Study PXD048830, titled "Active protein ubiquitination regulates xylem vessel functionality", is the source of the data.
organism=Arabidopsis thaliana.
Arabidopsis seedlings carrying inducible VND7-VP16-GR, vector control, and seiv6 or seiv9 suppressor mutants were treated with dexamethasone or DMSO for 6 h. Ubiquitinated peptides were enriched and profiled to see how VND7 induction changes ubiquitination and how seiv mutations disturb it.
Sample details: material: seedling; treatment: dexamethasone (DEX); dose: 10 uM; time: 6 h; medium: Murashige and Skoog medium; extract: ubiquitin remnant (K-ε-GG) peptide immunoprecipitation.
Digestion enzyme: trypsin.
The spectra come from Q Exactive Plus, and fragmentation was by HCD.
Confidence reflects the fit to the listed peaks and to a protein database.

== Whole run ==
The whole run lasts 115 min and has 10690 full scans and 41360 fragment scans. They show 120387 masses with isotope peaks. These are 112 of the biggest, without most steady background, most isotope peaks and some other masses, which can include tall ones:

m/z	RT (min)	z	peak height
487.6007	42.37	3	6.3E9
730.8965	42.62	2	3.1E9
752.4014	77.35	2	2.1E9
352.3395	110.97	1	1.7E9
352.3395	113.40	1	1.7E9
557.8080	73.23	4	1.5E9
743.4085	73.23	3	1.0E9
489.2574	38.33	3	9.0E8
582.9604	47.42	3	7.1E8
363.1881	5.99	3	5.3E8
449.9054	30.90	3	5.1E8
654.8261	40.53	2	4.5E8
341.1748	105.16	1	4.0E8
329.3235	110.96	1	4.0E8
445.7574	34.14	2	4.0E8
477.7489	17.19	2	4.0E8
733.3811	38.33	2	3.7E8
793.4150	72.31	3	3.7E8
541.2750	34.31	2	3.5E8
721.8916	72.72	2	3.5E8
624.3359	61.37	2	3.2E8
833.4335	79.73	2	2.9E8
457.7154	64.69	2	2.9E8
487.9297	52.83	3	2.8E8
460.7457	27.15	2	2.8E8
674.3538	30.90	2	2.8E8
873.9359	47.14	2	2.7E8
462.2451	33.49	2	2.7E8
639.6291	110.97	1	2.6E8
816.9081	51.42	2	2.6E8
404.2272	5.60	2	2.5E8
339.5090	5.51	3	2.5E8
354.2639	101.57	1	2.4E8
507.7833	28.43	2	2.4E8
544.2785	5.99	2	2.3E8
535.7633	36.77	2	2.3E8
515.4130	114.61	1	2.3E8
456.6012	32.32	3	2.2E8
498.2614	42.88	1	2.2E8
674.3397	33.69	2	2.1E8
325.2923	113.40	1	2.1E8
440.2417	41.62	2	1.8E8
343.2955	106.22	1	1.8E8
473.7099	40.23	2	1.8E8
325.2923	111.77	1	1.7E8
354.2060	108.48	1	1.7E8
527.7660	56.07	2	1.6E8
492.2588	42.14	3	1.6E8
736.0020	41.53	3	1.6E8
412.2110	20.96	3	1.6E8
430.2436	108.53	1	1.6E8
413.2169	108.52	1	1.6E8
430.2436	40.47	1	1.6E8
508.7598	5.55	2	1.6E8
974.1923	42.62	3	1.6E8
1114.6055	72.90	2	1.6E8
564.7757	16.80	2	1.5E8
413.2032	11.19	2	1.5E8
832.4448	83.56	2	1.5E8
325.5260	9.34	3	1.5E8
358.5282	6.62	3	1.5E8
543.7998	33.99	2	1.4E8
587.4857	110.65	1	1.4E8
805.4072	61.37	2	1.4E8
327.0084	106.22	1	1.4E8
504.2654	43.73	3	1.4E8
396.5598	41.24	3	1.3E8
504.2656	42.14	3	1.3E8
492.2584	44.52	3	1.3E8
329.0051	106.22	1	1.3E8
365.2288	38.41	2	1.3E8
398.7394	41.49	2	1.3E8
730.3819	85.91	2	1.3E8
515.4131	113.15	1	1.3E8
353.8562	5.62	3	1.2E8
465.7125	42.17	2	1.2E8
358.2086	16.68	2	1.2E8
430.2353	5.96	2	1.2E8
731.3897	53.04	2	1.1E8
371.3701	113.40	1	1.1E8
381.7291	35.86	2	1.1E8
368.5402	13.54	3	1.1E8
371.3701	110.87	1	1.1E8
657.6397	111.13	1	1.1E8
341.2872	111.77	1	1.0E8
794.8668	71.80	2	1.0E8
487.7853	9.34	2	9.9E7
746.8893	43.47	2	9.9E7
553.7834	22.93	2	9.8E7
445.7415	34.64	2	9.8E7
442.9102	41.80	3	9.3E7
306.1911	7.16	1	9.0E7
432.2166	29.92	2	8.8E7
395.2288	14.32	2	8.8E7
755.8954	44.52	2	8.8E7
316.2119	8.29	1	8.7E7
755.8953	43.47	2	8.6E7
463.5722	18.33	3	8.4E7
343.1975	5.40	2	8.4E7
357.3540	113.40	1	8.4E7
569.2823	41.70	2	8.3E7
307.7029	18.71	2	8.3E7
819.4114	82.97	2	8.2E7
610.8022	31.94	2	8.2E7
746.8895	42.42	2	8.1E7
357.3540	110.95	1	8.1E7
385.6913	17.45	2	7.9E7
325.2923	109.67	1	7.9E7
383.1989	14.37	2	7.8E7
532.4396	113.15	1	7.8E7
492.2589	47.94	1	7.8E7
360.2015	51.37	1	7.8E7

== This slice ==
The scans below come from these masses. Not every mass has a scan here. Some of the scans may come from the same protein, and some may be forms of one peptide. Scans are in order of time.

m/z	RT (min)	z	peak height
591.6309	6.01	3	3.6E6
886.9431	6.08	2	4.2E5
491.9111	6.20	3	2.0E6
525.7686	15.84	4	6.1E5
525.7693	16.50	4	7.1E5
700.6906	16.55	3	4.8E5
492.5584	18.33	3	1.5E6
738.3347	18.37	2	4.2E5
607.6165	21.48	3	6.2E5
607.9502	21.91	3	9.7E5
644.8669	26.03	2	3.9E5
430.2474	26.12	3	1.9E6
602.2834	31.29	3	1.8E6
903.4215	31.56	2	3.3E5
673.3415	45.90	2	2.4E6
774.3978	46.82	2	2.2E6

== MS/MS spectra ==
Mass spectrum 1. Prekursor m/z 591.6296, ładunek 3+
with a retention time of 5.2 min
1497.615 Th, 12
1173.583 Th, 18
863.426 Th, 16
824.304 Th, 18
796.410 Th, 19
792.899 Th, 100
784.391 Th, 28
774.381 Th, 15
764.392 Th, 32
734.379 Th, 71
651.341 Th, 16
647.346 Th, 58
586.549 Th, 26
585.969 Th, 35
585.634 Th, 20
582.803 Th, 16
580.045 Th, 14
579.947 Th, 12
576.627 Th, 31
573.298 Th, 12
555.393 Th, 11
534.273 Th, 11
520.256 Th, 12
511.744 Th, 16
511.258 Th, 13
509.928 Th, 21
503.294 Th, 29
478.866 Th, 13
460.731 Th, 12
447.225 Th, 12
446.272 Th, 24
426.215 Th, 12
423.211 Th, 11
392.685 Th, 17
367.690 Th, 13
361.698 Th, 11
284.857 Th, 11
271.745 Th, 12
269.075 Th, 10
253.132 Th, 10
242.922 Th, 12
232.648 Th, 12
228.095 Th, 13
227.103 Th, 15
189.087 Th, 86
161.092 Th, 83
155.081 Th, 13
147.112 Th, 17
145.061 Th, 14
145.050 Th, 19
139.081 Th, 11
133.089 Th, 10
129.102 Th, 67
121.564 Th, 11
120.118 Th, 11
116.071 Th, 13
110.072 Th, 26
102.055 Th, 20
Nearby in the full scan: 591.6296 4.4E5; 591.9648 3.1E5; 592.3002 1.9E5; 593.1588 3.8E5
Identified fragments: 102.055 [E immonium] | 129.102 [y1-18] | 145.061 [internal SG] | 147.112 [y1] | 155.081 [internal GP] | 161.092 [a2] | 189.087 [b2] | 227.103 [internal PE] | 228.095 [b3-18] | 367.690 [y7^2] | 423.211 [y8-18^2] | 446.272 [y3] | 447.225 [b9-17^2] | 503.294 [y4] | 509.928 [y14^3] | 511.258 [b10-18^2] | 511.744 [b10-17^2] | 520.256 [b10^2] | 573.298 [y5-17] | 585.634 [precursor-18^3] | 585.969 [precursor-18^3+i] | 647.346 [y6] | 651.341 [y12^2] | 734.379 [y7] | 764.392 [y14^2] | 784.391 [y15-17^2] | 792.899 [y15^2] | 796.410 [b8] | 863.426 [y8] | 1173.583 [y11]
Proposed sequence: TSGPEKPVNESGSGK[+114.0429]GK
Conf.: 98%
Source protein: 26S proteasome non-ATPase regulatory subunit 1 homolog A (RPN2A, O48844)

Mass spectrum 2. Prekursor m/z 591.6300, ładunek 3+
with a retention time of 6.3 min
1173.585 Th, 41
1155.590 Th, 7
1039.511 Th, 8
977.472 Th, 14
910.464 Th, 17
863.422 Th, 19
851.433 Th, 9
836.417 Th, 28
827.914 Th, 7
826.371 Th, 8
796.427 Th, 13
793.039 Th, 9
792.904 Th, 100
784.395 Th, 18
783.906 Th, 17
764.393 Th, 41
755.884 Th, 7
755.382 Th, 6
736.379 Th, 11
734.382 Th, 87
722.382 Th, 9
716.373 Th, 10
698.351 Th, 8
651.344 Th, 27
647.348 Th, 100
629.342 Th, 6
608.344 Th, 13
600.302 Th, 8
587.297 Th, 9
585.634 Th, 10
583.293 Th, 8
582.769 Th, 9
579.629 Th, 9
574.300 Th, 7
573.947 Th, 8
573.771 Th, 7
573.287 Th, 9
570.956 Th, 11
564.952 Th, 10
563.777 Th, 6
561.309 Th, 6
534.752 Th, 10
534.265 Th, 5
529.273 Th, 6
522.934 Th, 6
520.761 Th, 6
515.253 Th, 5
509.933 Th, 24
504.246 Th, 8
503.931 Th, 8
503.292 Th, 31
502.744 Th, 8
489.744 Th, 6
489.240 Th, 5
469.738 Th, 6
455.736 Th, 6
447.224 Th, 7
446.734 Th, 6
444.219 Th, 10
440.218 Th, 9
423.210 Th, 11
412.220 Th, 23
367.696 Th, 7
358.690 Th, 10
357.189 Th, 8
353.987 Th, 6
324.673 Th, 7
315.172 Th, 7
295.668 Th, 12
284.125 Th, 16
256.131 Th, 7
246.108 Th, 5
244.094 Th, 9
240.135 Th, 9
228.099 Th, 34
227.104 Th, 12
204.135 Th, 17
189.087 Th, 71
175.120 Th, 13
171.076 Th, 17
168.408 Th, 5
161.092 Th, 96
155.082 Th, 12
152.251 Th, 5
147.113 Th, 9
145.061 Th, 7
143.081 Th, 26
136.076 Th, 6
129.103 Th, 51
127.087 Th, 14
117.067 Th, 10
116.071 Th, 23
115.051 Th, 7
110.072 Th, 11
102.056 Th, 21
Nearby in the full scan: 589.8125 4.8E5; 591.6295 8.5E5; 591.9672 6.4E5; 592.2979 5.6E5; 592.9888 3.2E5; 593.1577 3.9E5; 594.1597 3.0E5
The same precursor as scan 1. Shared peaks include that scan's y7, y7^2, y8, y11, y12^2, y14^2, y14^3 and y15^2.
Identified fragments: 102.056 [E immonium] | 117.067 [internal SG-28] | 127.087 [internal GP-28] | 129.103 [y1-18] | 145.061 [internal SG] | 147.113 [y1] | 155.082 [internal GP] | 161.092 [a2] | 171.076 [b2-18] | 189.087 [b2] | 204.135 [y2] | 227.104 [internal PE] | 228.099 [b3-18] | 244.094 [internal NE] | 246.108 [b3] | 284.125 [internal GPE] | 295.668 [y5^2] | 315.172 [y6-18^2] | 357.189 [internal GK[+114.0429]G] | 358.690 [y7-18^2] | 367.696 [y7^2] | 412.220 [internal GPEK] | 423.210 [y8-18^2] | 440.218 [internal PVNE] | 444.219 [internal GSGK[+114.0429]] | 446.734 [b9-18^2] | 447.224 [b9-17^2] | 455.736 [b9^2] | 489.240 [y9^2] | 503.292 [y4] | 509.933 [y14^3] | 563.777 [b11^2] | 585.634 [precursor-18^3] | 587.297 [y11^2] | 600.302 [b6] | 629.342 [y6-18] | 647.348 [y6] | 651.344 [y12^2] | 716.373 [y7-18] | 734.382 [y7] | 755.382 [y14-18^2] | 755.884 [y14-17^2] | 764.393 [y14^2] | 783.906 [y15-18^2] | 784.395 [y15-17^2] | 792.904 [y15^2] | 796.427 [b8] | 827.914 [y16-17^2] | 836.417 [y16^2] | 863.422 [y8] | 910.464 [b9] | 977.472 [y9] | 1039.511 [b10] | 1155.590 [y11-18] | 1173.585 [y11]
Proposed sequence: TSGPEKPVNESGSGK[+114.0429]GK
Conf.: 99%
Source protein: 26S proteasome non-ATPase regulatory subunit 1 homolog A (RPN2A, O48844)

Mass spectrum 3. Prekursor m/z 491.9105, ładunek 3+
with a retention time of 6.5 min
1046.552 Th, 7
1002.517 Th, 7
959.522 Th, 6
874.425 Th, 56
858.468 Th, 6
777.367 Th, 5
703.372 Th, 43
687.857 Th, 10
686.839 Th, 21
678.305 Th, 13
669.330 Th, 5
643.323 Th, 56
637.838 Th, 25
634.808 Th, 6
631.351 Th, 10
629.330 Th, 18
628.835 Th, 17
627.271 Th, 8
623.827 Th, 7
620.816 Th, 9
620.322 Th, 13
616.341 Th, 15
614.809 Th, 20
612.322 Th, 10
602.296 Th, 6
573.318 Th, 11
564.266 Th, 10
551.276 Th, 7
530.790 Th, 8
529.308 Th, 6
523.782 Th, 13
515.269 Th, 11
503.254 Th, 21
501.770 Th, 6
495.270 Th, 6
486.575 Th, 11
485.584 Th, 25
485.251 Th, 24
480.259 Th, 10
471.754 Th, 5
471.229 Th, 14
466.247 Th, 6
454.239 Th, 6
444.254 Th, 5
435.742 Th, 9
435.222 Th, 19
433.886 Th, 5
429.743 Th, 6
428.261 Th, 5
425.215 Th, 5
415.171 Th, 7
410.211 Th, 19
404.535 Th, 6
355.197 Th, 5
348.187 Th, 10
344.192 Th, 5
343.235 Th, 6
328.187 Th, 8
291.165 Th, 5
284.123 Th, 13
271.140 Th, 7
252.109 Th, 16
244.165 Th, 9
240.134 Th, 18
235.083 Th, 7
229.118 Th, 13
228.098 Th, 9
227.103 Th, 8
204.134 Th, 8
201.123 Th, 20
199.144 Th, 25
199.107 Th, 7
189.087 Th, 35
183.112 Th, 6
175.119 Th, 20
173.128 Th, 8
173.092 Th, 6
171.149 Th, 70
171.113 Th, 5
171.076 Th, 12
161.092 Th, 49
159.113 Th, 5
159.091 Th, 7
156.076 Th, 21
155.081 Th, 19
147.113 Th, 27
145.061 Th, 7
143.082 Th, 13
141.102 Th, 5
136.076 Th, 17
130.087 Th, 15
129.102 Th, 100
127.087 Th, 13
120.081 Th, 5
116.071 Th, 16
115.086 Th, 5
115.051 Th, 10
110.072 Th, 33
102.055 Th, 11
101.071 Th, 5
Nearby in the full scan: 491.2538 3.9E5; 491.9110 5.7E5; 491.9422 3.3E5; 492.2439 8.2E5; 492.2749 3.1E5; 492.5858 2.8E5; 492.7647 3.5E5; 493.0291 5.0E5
Relative to scan 1, the neutral mass is about 299.16 Da lighter. Shared peaks include that scan's b2 and y1. Moved by the same mass: scan 1's y4 to 204.134 (y2 here), y6 to 348.187 (y4 here), y7 to 435.222 (y5 here), y8 to 564.266 (y6 here), y11 to 874.425 (y9 here).
Identified fragments: 102.055 [E immonium] | 129.102 [y1-18] | 130.087 [y1-17] | 147.113 [y1] | 161.092 [a2] | 171.076 [b2-18] | 189.087 [b2] | 204.134 [y2] | 228.098 [b3-18] | 284.123 [internal GPE] | 291.165 [y3] | 348.187 [y4] | 355.197 [internal PEK] | 410.211 [y12^3] | 435.222 [y5] | 501.770 [y10^2] | 564.266 [y6] | 614.809 [y12^2] | 634.808 [y13-17^2] | 643.323 [y13^2] | 678.305 [y7] | 686.839 [y14^2] | 777.367 [y8] | 874.425 [y9] | 1002.517 [y10]
Proposed sequence: TSGPEKPVNESGSGK
Conf.: 99%
Source protein: 26S proteasome non-ATPase regulatory subunit 1 homolog A (RPN2A, O48844)

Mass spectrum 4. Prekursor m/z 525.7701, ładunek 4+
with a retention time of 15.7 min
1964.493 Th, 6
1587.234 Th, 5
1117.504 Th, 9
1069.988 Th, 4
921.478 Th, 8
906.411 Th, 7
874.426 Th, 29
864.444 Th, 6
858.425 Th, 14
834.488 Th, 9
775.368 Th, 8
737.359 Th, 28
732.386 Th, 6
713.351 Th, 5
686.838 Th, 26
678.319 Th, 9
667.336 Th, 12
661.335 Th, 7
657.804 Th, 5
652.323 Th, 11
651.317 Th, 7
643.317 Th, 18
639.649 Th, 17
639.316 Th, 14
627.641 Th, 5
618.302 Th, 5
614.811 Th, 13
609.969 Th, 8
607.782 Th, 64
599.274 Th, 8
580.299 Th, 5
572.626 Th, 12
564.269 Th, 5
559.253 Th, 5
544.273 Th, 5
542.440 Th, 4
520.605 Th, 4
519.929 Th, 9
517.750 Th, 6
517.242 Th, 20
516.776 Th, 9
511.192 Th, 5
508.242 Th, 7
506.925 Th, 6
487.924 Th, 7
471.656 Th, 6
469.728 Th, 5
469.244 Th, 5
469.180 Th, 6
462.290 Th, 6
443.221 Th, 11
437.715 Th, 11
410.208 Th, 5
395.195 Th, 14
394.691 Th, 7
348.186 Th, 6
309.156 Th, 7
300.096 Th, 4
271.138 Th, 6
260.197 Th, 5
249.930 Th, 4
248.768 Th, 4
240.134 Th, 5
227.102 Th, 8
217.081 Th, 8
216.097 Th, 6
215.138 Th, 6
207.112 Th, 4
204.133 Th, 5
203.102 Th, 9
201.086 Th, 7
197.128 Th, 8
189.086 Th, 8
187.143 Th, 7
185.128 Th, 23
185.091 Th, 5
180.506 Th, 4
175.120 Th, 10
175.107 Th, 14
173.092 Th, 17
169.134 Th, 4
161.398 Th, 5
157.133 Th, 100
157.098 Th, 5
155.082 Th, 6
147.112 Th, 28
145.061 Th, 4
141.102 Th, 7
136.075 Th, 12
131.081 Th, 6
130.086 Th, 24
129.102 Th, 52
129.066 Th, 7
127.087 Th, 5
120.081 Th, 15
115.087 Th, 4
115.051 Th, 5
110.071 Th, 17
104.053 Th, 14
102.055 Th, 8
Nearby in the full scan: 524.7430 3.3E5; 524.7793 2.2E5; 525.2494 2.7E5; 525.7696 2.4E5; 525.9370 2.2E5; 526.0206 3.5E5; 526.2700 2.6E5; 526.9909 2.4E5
Compared with scan 3, the neutral mass is about 626.34 Da heavier. Recurring here: scan 3's y1, y2, y4, y9, y12^2, y12^3, y13^2 and y14^2.
Identified fragments: 102.055 [E immonium] | 129.102 [y1-18] | 130.086 [y1-17] | 147.112 [y1] | 157.133 [a2] | 185.128 [b2] | 204.133 [y2] | 348.186 [y4] | 410.208 [y12^3] | 437.715 [y9^2] | 443.221 [internal AEK[+114.0429]] | 544.273 [internal AEK[+114.0429]T] | 572.626 [y16^3] | 614.811 [y12^2] | 639.316 [y18^3] | 639.649 [y18^3+i] | 643.317 [y13^2] | 678.319 [y14-17^2] | 686.838 [y14^2] | 737.359 [y15^2] | 858.425 [y16^2] | 874.426 [y9]
Proposed sequence: AIAEK[+114.0429]TSGPEKPVNESGSGK
Conf.: 99%
Source protein: 26S proteasome non-ATPase regulatory subunit 1 homolog A (RPN2A, O48844)

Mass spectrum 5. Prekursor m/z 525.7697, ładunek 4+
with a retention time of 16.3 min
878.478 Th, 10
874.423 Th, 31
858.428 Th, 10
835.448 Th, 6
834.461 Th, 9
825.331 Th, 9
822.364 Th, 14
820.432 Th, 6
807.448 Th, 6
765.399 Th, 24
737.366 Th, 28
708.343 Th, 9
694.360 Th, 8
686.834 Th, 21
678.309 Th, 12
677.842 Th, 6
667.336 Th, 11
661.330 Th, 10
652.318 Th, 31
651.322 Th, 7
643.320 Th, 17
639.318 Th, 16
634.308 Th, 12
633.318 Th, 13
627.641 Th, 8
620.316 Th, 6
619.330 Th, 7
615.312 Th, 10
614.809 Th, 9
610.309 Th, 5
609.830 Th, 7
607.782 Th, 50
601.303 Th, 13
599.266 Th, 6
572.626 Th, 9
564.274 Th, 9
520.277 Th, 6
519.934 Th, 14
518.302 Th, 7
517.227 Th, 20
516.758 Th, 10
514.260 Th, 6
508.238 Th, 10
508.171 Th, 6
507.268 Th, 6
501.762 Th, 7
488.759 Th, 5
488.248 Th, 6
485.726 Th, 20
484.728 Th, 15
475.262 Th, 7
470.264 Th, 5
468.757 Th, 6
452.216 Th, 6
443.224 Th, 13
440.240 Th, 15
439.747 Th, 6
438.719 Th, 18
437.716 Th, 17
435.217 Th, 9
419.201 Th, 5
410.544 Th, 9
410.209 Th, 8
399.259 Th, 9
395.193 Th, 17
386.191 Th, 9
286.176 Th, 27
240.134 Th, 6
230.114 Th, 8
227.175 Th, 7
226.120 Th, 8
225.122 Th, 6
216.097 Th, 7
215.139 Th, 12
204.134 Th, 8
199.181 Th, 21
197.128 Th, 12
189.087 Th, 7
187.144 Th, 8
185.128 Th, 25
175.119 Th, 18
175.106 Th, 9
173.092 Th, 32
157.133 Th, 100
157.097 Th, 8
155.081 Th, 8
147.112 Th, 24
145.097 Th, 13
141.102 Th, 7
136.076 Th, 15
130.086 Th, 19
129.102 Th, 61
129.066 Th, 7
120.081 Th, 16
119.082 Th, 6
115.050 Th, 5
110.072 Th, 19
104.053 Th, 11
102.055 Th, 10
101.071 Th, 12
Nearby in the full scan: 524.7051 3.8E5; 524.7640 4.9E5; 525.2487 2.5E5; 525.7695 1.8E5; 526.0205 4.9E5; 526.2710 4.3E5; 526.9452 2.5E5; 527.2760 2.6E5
Same precursor as scan 4. Shared peaks include that scan's y12^2, y12^3, y13^2, y14^2, y15^2, y16^2, y16^3 and y18^3.
Identified fragments: 102.055 [E immonium] | 129.102 [y1-18] | 130.086 [y1-17] | 147.112 [y1] | 157.133 [a2] | 185.128 [b2] | 204.134 [y2] | 410.209 [y12^3] | 410.544 [y12^3+i] | 435.217 [y5] | 437.716 [y9^2] | 443.224 [internal AEK[+114.0429]] | 488.248 [internal K[+114.0429]TSG] | 501.762 [y10^2] | 572.626 [y16^3] | 610.309 [b5-17] | 614.809 [y12^2] | 615.312 [y12^2+i] | 634.308 [y13-18^2] | 639.318 [y18^3] | 643.320 [y13^2] | 678.309 [y7] | 686.834 [y14^2] | 737.366 [y15^2] | 858.428 [y16^2] | 874.423 [y9]
Proposed sequence: AIAEK[+114.0429]TSGPEKPVNESGSGK
Conf.: 99%
Source protein: 26S proteasome non-ATPase regulatory subunit 1 homolog A (RPN2A, O48844)

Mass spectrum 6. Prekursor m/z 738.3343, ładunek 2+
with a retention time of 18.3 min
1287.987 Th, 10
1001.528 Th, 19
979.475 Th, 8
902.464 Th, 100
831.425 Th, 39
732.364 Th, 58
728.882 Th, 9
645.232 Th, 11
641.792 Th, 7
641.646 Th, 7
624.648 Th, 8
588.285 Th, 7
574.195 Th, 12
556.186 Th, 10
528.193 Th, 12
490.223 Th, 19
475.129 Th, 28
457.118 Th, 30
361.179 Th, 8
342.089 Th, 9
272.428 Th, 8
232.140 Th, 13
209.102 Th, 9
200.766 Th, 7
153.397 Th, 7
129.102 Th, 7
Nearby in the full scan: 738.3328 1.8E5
Identified fragments: 232.140 [y2] | 342.089 [b3-18] | 361.179 [y3] | 457.118 [b4-18] | 475.129 [b4] | 490.223 [y4] | 556.186 [b5-18] | 574.195 [b5] | 645.232 [b6] | 732.364 [y5] | 831.425 [y6] | 902.464 [y7] | 1001.528 [y8]
Proposed sequence: EDDDVAVK[+114.0429]EEGR
Conf.: 99%
Source protein: Zinc transporter 2 (ZIP2, Q9LTH9)

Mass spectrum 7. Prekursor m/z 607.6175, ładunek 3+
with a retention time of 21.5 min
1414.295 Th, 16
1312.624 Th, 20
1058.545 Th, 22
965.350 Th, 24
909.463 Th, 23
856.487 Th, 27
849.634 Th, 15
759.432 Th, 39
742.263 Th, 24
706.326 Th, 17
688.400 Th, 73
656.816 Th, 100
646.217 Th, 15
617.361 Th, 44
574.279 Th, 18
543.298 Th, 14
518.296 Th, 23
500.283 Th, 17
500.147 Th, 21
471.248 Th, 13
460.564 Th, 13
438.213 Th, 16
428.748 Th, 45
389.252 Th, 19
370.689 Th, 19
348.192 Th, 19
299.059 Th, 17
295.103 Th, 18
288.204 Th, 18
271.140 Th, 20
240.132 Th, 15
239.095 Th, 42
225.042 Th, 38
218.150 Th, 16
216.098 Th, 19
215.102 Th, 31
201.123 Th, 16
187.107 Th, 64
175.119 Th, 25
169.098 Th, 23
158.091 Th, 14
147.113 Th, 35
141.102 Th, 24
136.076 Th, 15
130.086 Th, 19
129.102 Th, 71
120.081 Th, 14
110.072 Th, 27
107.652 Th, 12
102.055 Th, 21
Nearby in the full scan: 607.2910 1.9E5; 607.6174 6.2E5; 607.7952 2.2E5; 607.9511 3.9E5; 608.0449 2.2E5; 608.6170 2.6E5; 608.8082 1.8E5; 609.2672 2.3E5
Identified fragments: 102.055 [a1] | 129.102 [y1-18] | 130.086 [y1-17] | 147.113 [y1] | 240.132 [internal PAA] | 389.252 [y2] | 428.748 [y7^2] | 500.283 [y3-18] | 518.296 [y3] | 617.361 [y4] | 646.217 [b6-18] | 688.400 [y5] | 759.432 [y6] | 856.487 [y7] | 965.350 [b9] | 1058.545 [y9]
Proposed sequence: EGDSM[+15.9949]QVDSPAAVEK[+114.0429]K
Conf.: 99%
Source protein: 26S proteasome non-ATPase regulatory subunit 1 homolog A (RPN2A, O48844)

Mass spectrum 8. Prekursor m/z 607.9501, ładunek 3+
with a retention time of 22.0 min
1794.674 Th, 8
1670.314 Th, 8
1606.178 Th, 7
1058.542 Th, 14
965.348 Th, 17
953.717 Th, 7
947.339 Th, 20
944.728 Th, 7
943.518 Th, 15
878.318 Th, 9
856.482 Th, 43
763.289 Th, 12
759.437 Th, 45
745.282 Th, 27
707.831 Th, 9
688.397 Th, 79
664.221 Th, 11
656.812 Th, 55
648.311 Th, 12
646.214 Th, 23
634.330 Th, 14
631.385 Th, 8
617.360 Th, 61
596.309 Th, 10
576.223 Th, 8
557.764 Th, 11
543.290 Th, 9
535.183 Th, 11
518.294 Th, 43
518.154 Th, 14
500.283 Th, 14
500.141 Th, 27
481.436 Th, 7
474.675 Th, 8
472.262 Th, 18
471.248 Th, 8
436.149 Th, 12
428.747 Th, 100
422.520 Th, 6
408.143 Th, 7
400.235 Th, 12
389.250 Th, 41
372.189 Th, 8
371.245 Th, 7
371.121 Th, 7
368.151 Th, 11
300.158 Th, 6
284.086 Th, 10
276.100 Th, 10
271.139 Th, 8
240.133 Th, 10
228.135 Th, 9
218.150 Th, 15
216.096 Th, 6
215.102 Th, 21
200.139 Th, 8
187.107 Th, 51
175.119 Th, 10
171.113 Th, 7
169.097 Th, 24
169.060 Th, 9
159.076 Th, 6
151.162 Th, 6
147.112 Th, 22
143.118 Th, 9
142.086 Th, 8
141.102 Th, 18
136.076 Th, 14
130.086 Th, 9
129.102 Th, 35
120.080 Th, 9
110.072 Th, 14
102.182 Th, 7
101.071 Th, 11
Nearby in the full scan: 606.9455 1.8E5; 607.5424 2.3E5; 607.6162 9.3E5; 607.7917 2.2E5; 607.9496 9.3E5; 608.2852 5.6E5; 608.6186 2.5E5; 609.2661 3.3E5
Identified fragments: 101.071 [Q immonium] | 129.102 [y1-18] | 130.086 [y1-17] | 141.102 [internal PA-28] | 143.118 [internal AV-28] | 147.112 [y1] | 159.076 [a2] | 169.060 [b2-18] | 169.097 [internal PA] | 171.113 [internal AV] | 187.107 [internal VD-28] | 200.139 [internal QV-28] | 215.102 [internal VD] | 228.135 [internal QV] | 240.133 [internal PAA] | 276.100 [internal M[+15.9949]Q] | 284.086 [b3-18] | 371.121 [b4-18] | 372.189 [internal EK[+114.0429]] | 389.250 [y2] | 428.747 [y7^2] | 472.262 [y8^2] | 500.283 [y3-18] | 518.154 [b5-18] | 518.294 [y3] | 617.360 [y4] | 634.330 [y11-18^2] | 646.214 [b6-18] | 664.221 [b6] | 688.397 [y5] | 745.282 [b7-18] | 759.437 [y6] | 763.289 [b7] | 856.482 [y7] | 878.318 [b8] | 943.518 [y8] | 947.339 [b9-18] | 965.348 [b9] | 1058.542 [y9]
Proposed sequence: EGDSM[+15.9949]QVDSPAAVEK[+114.0429]K picked at isotope +1
Conf.: 99%
Source protein: 26S proteasome non-ATPase regulatory subunit 1 homolog A (RPN2A, O48844)

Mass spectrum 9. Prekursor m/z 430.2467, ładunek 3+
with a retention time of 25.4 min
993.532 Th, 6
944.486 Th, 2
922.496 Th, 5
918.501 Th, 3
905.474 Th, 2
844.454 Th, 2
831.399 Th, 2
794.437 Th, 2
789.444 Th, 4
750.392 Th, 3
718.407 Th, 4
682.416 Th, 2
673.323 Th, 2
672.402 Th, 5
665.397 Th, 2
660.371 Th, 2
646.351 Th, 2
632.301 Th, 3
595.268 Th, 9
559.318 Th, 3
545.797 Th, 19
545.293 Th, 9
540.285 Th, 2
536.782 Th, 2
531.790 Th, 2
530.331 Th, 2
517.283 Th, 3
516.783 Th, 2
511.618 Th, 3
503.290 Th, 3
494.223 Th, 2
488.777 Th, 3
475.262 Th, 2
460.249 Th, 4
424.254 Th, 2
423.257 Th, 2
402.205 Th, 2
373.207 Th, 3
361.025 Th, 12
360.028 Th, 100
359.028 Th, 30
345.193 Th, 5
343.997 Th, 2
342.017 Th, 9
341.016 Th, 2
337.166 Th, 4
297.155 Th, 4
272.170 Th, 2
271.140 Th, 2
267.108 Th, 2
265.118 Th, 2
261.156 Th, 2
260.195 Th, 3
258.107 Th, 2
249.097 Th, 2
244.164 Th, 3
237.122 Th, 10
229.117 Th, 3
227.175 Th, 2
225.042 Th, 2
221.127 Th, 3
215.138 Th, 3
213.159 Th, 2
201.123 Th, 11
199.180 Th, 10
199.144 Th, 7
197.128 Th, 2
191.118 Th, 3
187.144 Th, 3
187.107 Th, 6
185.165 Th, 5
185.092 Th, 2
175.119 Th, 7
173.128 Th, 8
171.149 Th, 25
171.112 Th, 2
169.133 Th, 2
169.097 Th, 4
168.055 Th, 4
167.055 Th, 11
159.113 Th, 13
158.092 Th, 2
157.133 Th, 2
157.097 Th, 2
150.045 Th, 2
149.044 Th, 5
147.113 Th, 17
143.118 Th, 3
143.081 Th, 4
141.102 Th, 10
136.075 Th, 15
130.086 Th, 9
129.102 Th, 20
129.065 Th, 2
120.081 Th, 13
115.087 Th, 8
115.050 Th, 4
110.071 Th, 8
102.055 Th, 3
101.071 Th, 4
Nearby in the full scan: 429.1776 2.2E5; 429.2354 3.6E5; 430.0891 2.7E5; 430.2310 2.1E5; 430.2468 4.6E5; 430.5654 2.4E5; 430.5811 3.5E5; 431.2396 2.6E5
Identified fragments: 101.071 [Q immonium] | 102.055 [E immonium] | 129.102 [y1-18] | 130.086 [y1-17] | 136.075 [Y immonium] | 147.113 [y1] | 171.149 [a2] | 199.144 [b2] | 260.195 [y2] | 423.257 [y3] | 545.797 [y8^2] | 665.397 [y4] | 794.437 [y5] | 905.474 [y6-17] | 922.496 [y6] | 993.532 [y7]
Proposed sequence: VVPAQEK[+114.0429]YIK
Conf.: 99%
Source protein: 26S proteasome non-ATPase regulatory subunit 1 homolog A (RPN2A, O48844)

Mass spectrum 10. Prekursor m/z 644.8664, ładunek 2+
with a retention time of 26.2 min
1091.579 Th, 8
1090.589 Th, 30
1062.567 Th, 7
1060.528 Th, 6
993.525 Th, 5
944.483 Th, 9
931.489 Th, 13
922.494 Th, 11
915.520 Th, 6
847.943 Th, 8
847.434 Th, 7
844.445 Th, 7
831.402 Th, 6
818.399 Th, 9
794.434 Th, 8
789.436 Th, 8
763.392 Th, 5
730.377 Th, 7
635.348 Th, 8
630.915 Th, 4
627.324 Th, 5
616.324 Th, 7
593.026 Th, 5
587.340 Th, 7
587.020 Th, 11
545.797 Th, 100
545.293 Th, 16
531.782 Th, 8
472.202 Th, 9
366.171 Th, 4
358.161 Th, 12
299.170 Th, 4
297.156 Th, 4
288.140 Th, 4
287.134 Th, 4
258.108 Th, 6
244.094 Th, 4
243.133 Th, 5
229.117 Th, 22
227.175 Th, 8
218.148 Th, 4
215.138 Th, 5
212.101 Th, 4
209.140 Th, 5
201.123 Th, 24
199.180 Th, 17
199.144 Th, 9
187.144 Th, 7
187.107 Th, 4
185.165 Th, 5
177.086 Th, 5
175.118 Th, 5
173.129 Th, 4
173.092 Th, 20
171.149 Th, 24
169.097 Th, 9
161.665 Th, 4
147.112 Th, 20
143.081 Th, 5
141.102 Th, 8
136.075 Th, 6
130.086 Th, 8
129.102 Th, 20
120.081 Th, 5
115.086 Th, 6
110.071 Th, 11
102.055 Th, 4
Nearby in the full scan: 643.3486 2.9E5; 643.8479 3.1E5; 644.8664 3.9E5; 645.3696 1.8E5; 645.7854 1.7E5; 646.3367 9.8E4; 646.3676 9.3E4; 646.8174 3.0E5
The same neutral mass as scan 9, at another charge. The peaks in common include scan 9's b2, y1, y5, y6, y7 and y8^2.
Identified fragments: 102.055 [E immonium] | 129.102 [y1-18] | 130.086 [y1-17] | 136.075 [Y immonium] | 147.112 [y1] | 171.149 [a2] | 199.144 [b2] | 297.156 [internal PAQ] | 545.797 [y8^2] | 794.434 [y5] | 831.402 [internal PAQEK[+114.0429]Y] | 922.494 [y6] | 993.525 [y7] | 1090.589 [y8]
Proposed sequence: VVPAQEK[+114.0429]YIK
Conf.: 98%
Source protein: 26S proteasome non-ATPase regulatory subunit 1 homolog A (RPN2A, O48844)

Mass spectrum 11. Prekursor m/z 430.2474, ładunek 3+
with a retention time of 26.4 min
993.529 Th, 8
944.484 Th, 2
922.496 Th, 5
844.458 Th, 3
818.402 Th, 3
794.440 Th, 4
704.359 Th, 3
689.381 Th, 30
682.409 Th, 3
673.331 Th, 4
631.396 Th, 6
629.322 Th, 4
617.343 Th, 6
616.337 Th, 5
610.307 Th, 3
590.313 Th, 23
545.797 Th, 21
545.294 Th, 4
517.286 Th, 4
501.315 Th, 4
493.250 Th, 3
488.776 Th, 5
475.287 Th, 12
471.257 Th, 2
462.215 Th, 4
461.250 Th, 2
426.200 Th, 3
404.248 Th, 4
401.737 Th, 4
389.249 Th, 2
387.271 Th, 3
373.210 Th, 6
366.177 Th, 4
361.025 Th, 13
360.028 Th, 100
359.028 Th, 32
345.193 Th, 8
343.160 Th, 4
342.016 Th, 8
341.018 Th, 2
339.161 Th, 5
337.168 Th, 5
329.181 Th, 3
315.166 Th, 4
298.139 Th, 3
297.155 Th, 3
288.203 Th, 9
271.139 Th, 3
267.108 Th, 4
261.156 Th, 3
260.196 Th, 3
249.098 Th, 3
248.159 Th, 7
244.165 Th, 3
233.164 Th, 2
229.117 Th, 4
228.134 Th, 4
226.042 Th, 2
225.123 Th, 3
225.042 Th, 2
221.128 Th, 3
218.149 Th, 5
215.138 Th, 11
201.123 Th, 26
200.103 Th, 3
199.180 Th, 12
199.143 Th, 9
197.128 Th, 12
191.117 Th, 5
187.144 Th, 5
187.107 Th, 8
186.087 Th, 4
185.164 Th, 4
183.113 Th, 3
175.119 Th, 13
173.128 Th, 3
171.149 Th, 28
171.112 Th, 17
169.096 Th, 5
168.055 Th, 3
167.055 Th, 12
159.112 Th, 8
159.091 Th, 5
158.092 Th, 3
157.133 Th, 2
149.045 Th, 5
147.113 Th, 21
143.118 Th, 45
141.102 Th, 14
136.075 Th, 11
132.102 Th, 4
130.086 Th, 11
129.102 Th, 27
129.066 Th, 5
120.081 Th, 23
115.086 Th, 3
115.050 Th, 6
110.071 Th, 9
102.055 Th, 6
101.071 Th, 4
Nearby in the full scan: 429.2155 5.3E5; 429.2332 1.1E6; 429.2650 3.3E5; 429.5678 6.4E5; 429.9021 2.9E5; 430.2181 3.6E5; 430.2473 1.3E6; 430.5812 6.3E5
Same precursor as scan 9. The peaks in common include scan 9's b2, y1, y2, y5, y6, y7 and y8^2.
Identified fragments: 101.071 [Q immonium] | 102.055 [E immonium] | 129.102 [y1-18] | 130.086 [y1-17] | 136.075 [Y immonium] | 147.113 [y1] | 171.149 [a2] | 199.143 [b2] | 260.196 [y2] | 545.797 [y8^2] | 794.440 [y5] | 922.496 [y6] | 993.529 [y7]
Proposed sequence: VVPAQEK[+114.0429]YIK
Conf.: 90%
Source protein: 26S proteasome non-ATPase regulatory subunit 1 homolog A (RPN2A, O48844)

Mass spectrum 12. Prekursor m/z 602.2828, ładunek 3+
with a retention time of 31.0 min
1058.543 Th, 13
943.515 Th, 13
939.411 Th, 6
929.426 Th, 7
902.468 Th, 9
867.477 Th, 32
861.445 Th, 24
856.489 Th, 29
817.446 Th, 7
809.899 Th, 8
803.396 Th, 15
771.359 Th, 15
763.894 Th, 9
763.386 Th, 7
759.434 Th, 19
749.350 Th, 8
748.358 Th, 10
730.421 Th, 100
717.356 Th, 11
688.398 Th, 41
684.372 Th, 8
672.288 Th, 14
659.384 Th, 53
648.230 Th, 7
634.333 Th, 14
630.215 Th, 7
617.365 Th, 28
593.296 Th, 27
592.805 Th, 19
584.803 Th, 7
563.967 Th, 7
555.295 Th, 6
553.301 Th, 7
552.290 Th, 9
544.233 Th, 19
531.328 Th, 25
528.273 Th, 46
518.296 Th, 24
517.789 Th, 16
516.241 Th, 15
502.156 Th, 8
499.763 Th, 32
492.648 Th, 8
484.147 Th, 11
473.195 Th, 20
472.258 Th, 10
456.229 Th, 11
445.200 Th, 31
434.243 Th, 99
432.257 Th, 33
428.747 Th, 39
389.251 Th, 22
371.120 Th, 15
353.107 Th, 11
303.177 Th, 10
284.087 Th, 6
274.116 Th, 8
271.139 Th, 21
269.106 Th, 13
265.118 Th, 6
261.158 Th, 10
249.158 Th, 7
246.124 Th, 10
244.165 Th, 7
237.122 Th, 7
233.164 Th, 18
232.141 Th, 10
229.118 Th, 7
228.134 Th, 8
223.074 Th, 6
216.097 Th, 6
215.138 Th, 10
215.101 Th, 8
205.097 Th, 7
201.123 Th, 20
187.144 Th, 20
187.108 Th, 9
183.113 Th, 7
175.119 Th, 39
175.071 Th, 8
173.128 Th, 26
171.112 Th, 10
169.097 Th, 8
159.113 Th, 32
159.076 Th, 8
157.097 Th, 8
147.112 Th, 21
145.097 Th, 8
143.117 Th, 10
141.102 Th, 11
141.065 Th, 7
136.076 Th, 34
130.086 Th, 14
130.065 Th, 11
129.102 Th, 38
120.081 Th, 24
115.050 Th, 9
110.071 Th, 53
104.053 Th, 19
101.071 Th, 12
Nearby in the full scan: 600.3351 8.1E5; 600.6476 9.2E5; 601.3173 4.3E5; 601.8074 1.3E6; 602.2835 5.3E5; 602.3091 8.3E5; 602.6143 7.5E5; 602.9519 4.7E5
Relative to scan 7, the neutral mass is about 16.00 Da lighter. The peaks in common include that scan's y2, y3, y4, y5, y6, y7, y7^2 and y9.
Identified fragments: 101.071 [Q immonium] | 104.053 [M immonium] | 129.102 [y1-18] | 130.086 [y1-17] | 147.112 [y1] | 159.076 [a2] | 284.087 [b3-18] | 371.120 [b4-18] | 389.251 [y2] | 428.747 [y7^2] | 472.258 [y8^2] | 502.156 [b5-18] | 518.296 [y3] | 617.365 [y4] | 630.215 [b6-18] | 634.333 [y11-18^2] | 648.230 [b6] | 688.398 [y5] | 759.434 [y6] | 809.899 [y14^2] | 856.489 [y7] | 943.515 [y8] | 1058.543 [y9]
Proposed sequence: EGDSMQVDSPAAVEK[+114.0429]K
Conf.: 99%
Source protein: 26S proteasome non-ATPase regulatory subunit 1 homolog A (RPN2A, O48844)
Likely co-fragmented peptide: FGMHAQVGTVR (2+, m/z 601.81): 175.119 [y1] | 205.097 [b2] | 432.257 [y4] | 473.195 [b4] | 531.328 [y5] | 544.233 [b5] | 659.384 [y6] | 672.288 [b6] | 730.421 [y7] | 771.359 [b7] | 867.477 [y8] | 929.426 [b9]

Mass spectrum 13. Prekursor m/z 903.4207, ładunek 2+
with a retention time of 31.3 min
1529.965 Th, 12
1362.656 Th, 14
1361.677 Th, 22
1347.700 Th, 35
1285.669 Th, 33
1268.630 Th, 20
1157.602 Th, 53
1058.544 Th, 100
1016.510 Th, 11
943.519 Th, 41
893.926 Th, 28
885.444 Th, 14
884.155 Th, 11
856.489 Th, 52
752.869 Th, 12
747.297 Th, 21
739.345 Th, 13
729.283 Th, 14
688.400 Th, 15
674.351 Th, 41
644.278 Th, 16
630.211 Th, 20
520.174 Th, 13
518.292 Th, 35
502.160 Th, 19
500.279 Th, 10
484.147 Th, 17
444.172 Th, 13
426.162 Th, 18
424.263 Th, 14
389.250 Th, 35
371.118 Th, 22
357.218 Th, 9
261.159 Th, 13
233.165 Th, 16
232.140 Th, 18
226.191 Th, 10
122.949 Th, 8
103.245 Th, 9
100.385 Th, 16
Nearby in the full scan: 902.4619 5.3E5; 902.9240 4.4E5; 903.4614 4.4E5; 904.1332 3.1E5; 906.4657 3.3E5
Identified fragments: 371.118 [b4-18] | 389.250 [y2] | 500.279 [y3-18] | 502.160 [b5-18] | 518.292 [y3] | 520.174 [b5] | 630.211 [b6-18] | 688.400 [y5] | 729.283 [b7-18] | 747.297 [b7] | 856.489 [y7] | 893.926 [precursor-18^2] | 943.519 [y8] | 1058.544 [y9] | 1157.602 [y10] | 1285.669 [y11]
Proposed sequence: EGDSMQVDSPAAVEK[+114.0429]K picked at isotope +1
Conf.: 95%
Source protein: 26S proteasome non-ATPase regulatory subunit 1 homolog A (RPN2A, O48844)

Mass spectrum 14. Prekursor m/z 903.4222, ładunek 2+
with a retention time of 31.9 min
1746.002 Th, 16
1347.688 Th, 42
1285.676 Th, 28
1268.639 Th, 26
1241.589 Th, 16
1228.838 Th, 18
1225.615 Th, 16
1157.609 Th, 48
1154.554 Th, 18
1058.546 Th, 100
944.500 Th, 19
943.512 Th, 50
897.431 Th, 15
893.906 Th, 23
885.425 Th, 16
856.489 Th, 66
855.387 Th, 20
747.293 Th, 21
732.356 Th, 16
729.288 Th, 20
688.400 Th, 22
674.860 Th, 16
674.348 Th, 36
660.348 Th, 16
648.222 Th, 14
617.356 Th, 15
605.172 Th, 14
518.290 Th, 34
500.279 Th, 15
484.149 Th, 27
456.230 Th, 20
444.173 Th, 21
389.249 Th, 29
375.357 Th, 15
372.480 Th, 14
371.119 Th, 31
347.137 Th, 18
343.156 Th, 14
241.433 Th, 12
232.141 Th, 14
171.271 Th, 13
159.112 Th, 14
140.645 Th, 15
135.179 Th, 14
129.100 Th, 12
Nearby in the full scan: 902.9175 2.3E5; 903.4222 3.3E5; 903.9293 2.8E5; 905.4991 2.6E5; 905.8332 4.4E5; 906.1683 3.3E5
Identified fragments: 129.100 [y1-18] | 343.156 [internal QVD] | 347.137 [internal SMQ] | 371.119 [b4-18] | 389.249 [y2] | 500.279 [y3-18] | 518.290 [y3] | 617.356 [y4] | 648.222 [b6] | 688.400 [y5] | 729.288 [b7-18] | 747.293 [b7] | 856.489 [y7] | 893.906 [precursor-18^2] | 943.512 [y8] | 1058.546 [y9] | 1157.609 [y10] | 1268.639 [y11-17] | 1285.676 [y11]
Proposed sequence: EGDSMQVDSPAAVEK[+114.0429]K picked at isotope +1
Conf.: 99%
Source protein: 26S proteasome non-ATPase regulatory subunit 1 homolog A (RPN2A, O48844)

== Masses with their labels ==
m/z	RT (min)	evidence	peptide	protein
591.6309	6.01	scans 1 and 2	TSGPEKPVNESGSGK[+114.0429]GK	RPN2A
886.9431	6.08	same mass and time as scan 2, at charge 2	TSGPEKPVNESGSGK[+114.0429]GK	RPN2A
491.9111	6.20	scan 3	TSGPEKPVNESGSGK	RPN2A
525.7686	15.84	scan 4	AIAEK[+114.0429]TSGPEKPVNESGSGK	RPN2A
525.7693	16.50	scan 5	AIAEK[+114.0429]TSGPEKPVNESGSGK	RPN2A
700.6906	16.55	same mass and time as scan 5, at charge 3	AIAEK[+114.0429]TSGPEKPVNESGSGK	RPN2A
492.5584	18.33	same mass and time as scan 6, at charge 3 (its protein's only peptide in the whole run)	EDDDVAVK[+114.0429]EEGR	ZIP2 (rests on one peptide)
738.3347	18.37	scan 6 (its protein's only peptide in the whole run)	EDDDVAVK[+114.0429]EEGR	ZIP2 (rests on one peptide)
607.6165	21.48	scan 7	EGDSM[+15.9949]QVDSPAAVEK[+114.0429]K	RPN2A
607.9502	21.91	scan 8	EGDSM[+15.9949]QVDSPAAVEK[+114.0429]K picked at isotope +1	RPN2A
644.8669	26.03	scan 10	VVPAQEK[+114.0429]YIK	RPN2A
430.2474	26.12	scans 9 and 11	VVPAQEK[+114.0429]YIK	RPN2A
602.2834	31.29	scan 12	EGDSMQVDSPAAVEK[+114.0429]K	RPN2A
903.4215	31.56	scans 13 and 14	EGDSMQVDSPAAVEK[+114.0429]K picked at isotope +1	RPN2A
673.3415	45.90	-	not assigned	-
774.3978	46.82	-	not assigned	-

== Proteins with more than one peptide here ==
- Scans 1, 2, 3, 4, 5, 7, 8, 9, 10, 11, 12, 13 and 14: 5 peptides of 26S proteasome non-ATPase regulatory subunit 1 homolog A (RPN2A, O48844). These scans cover residues 861-882, 888-903 and 920-929 of its 1004 residues.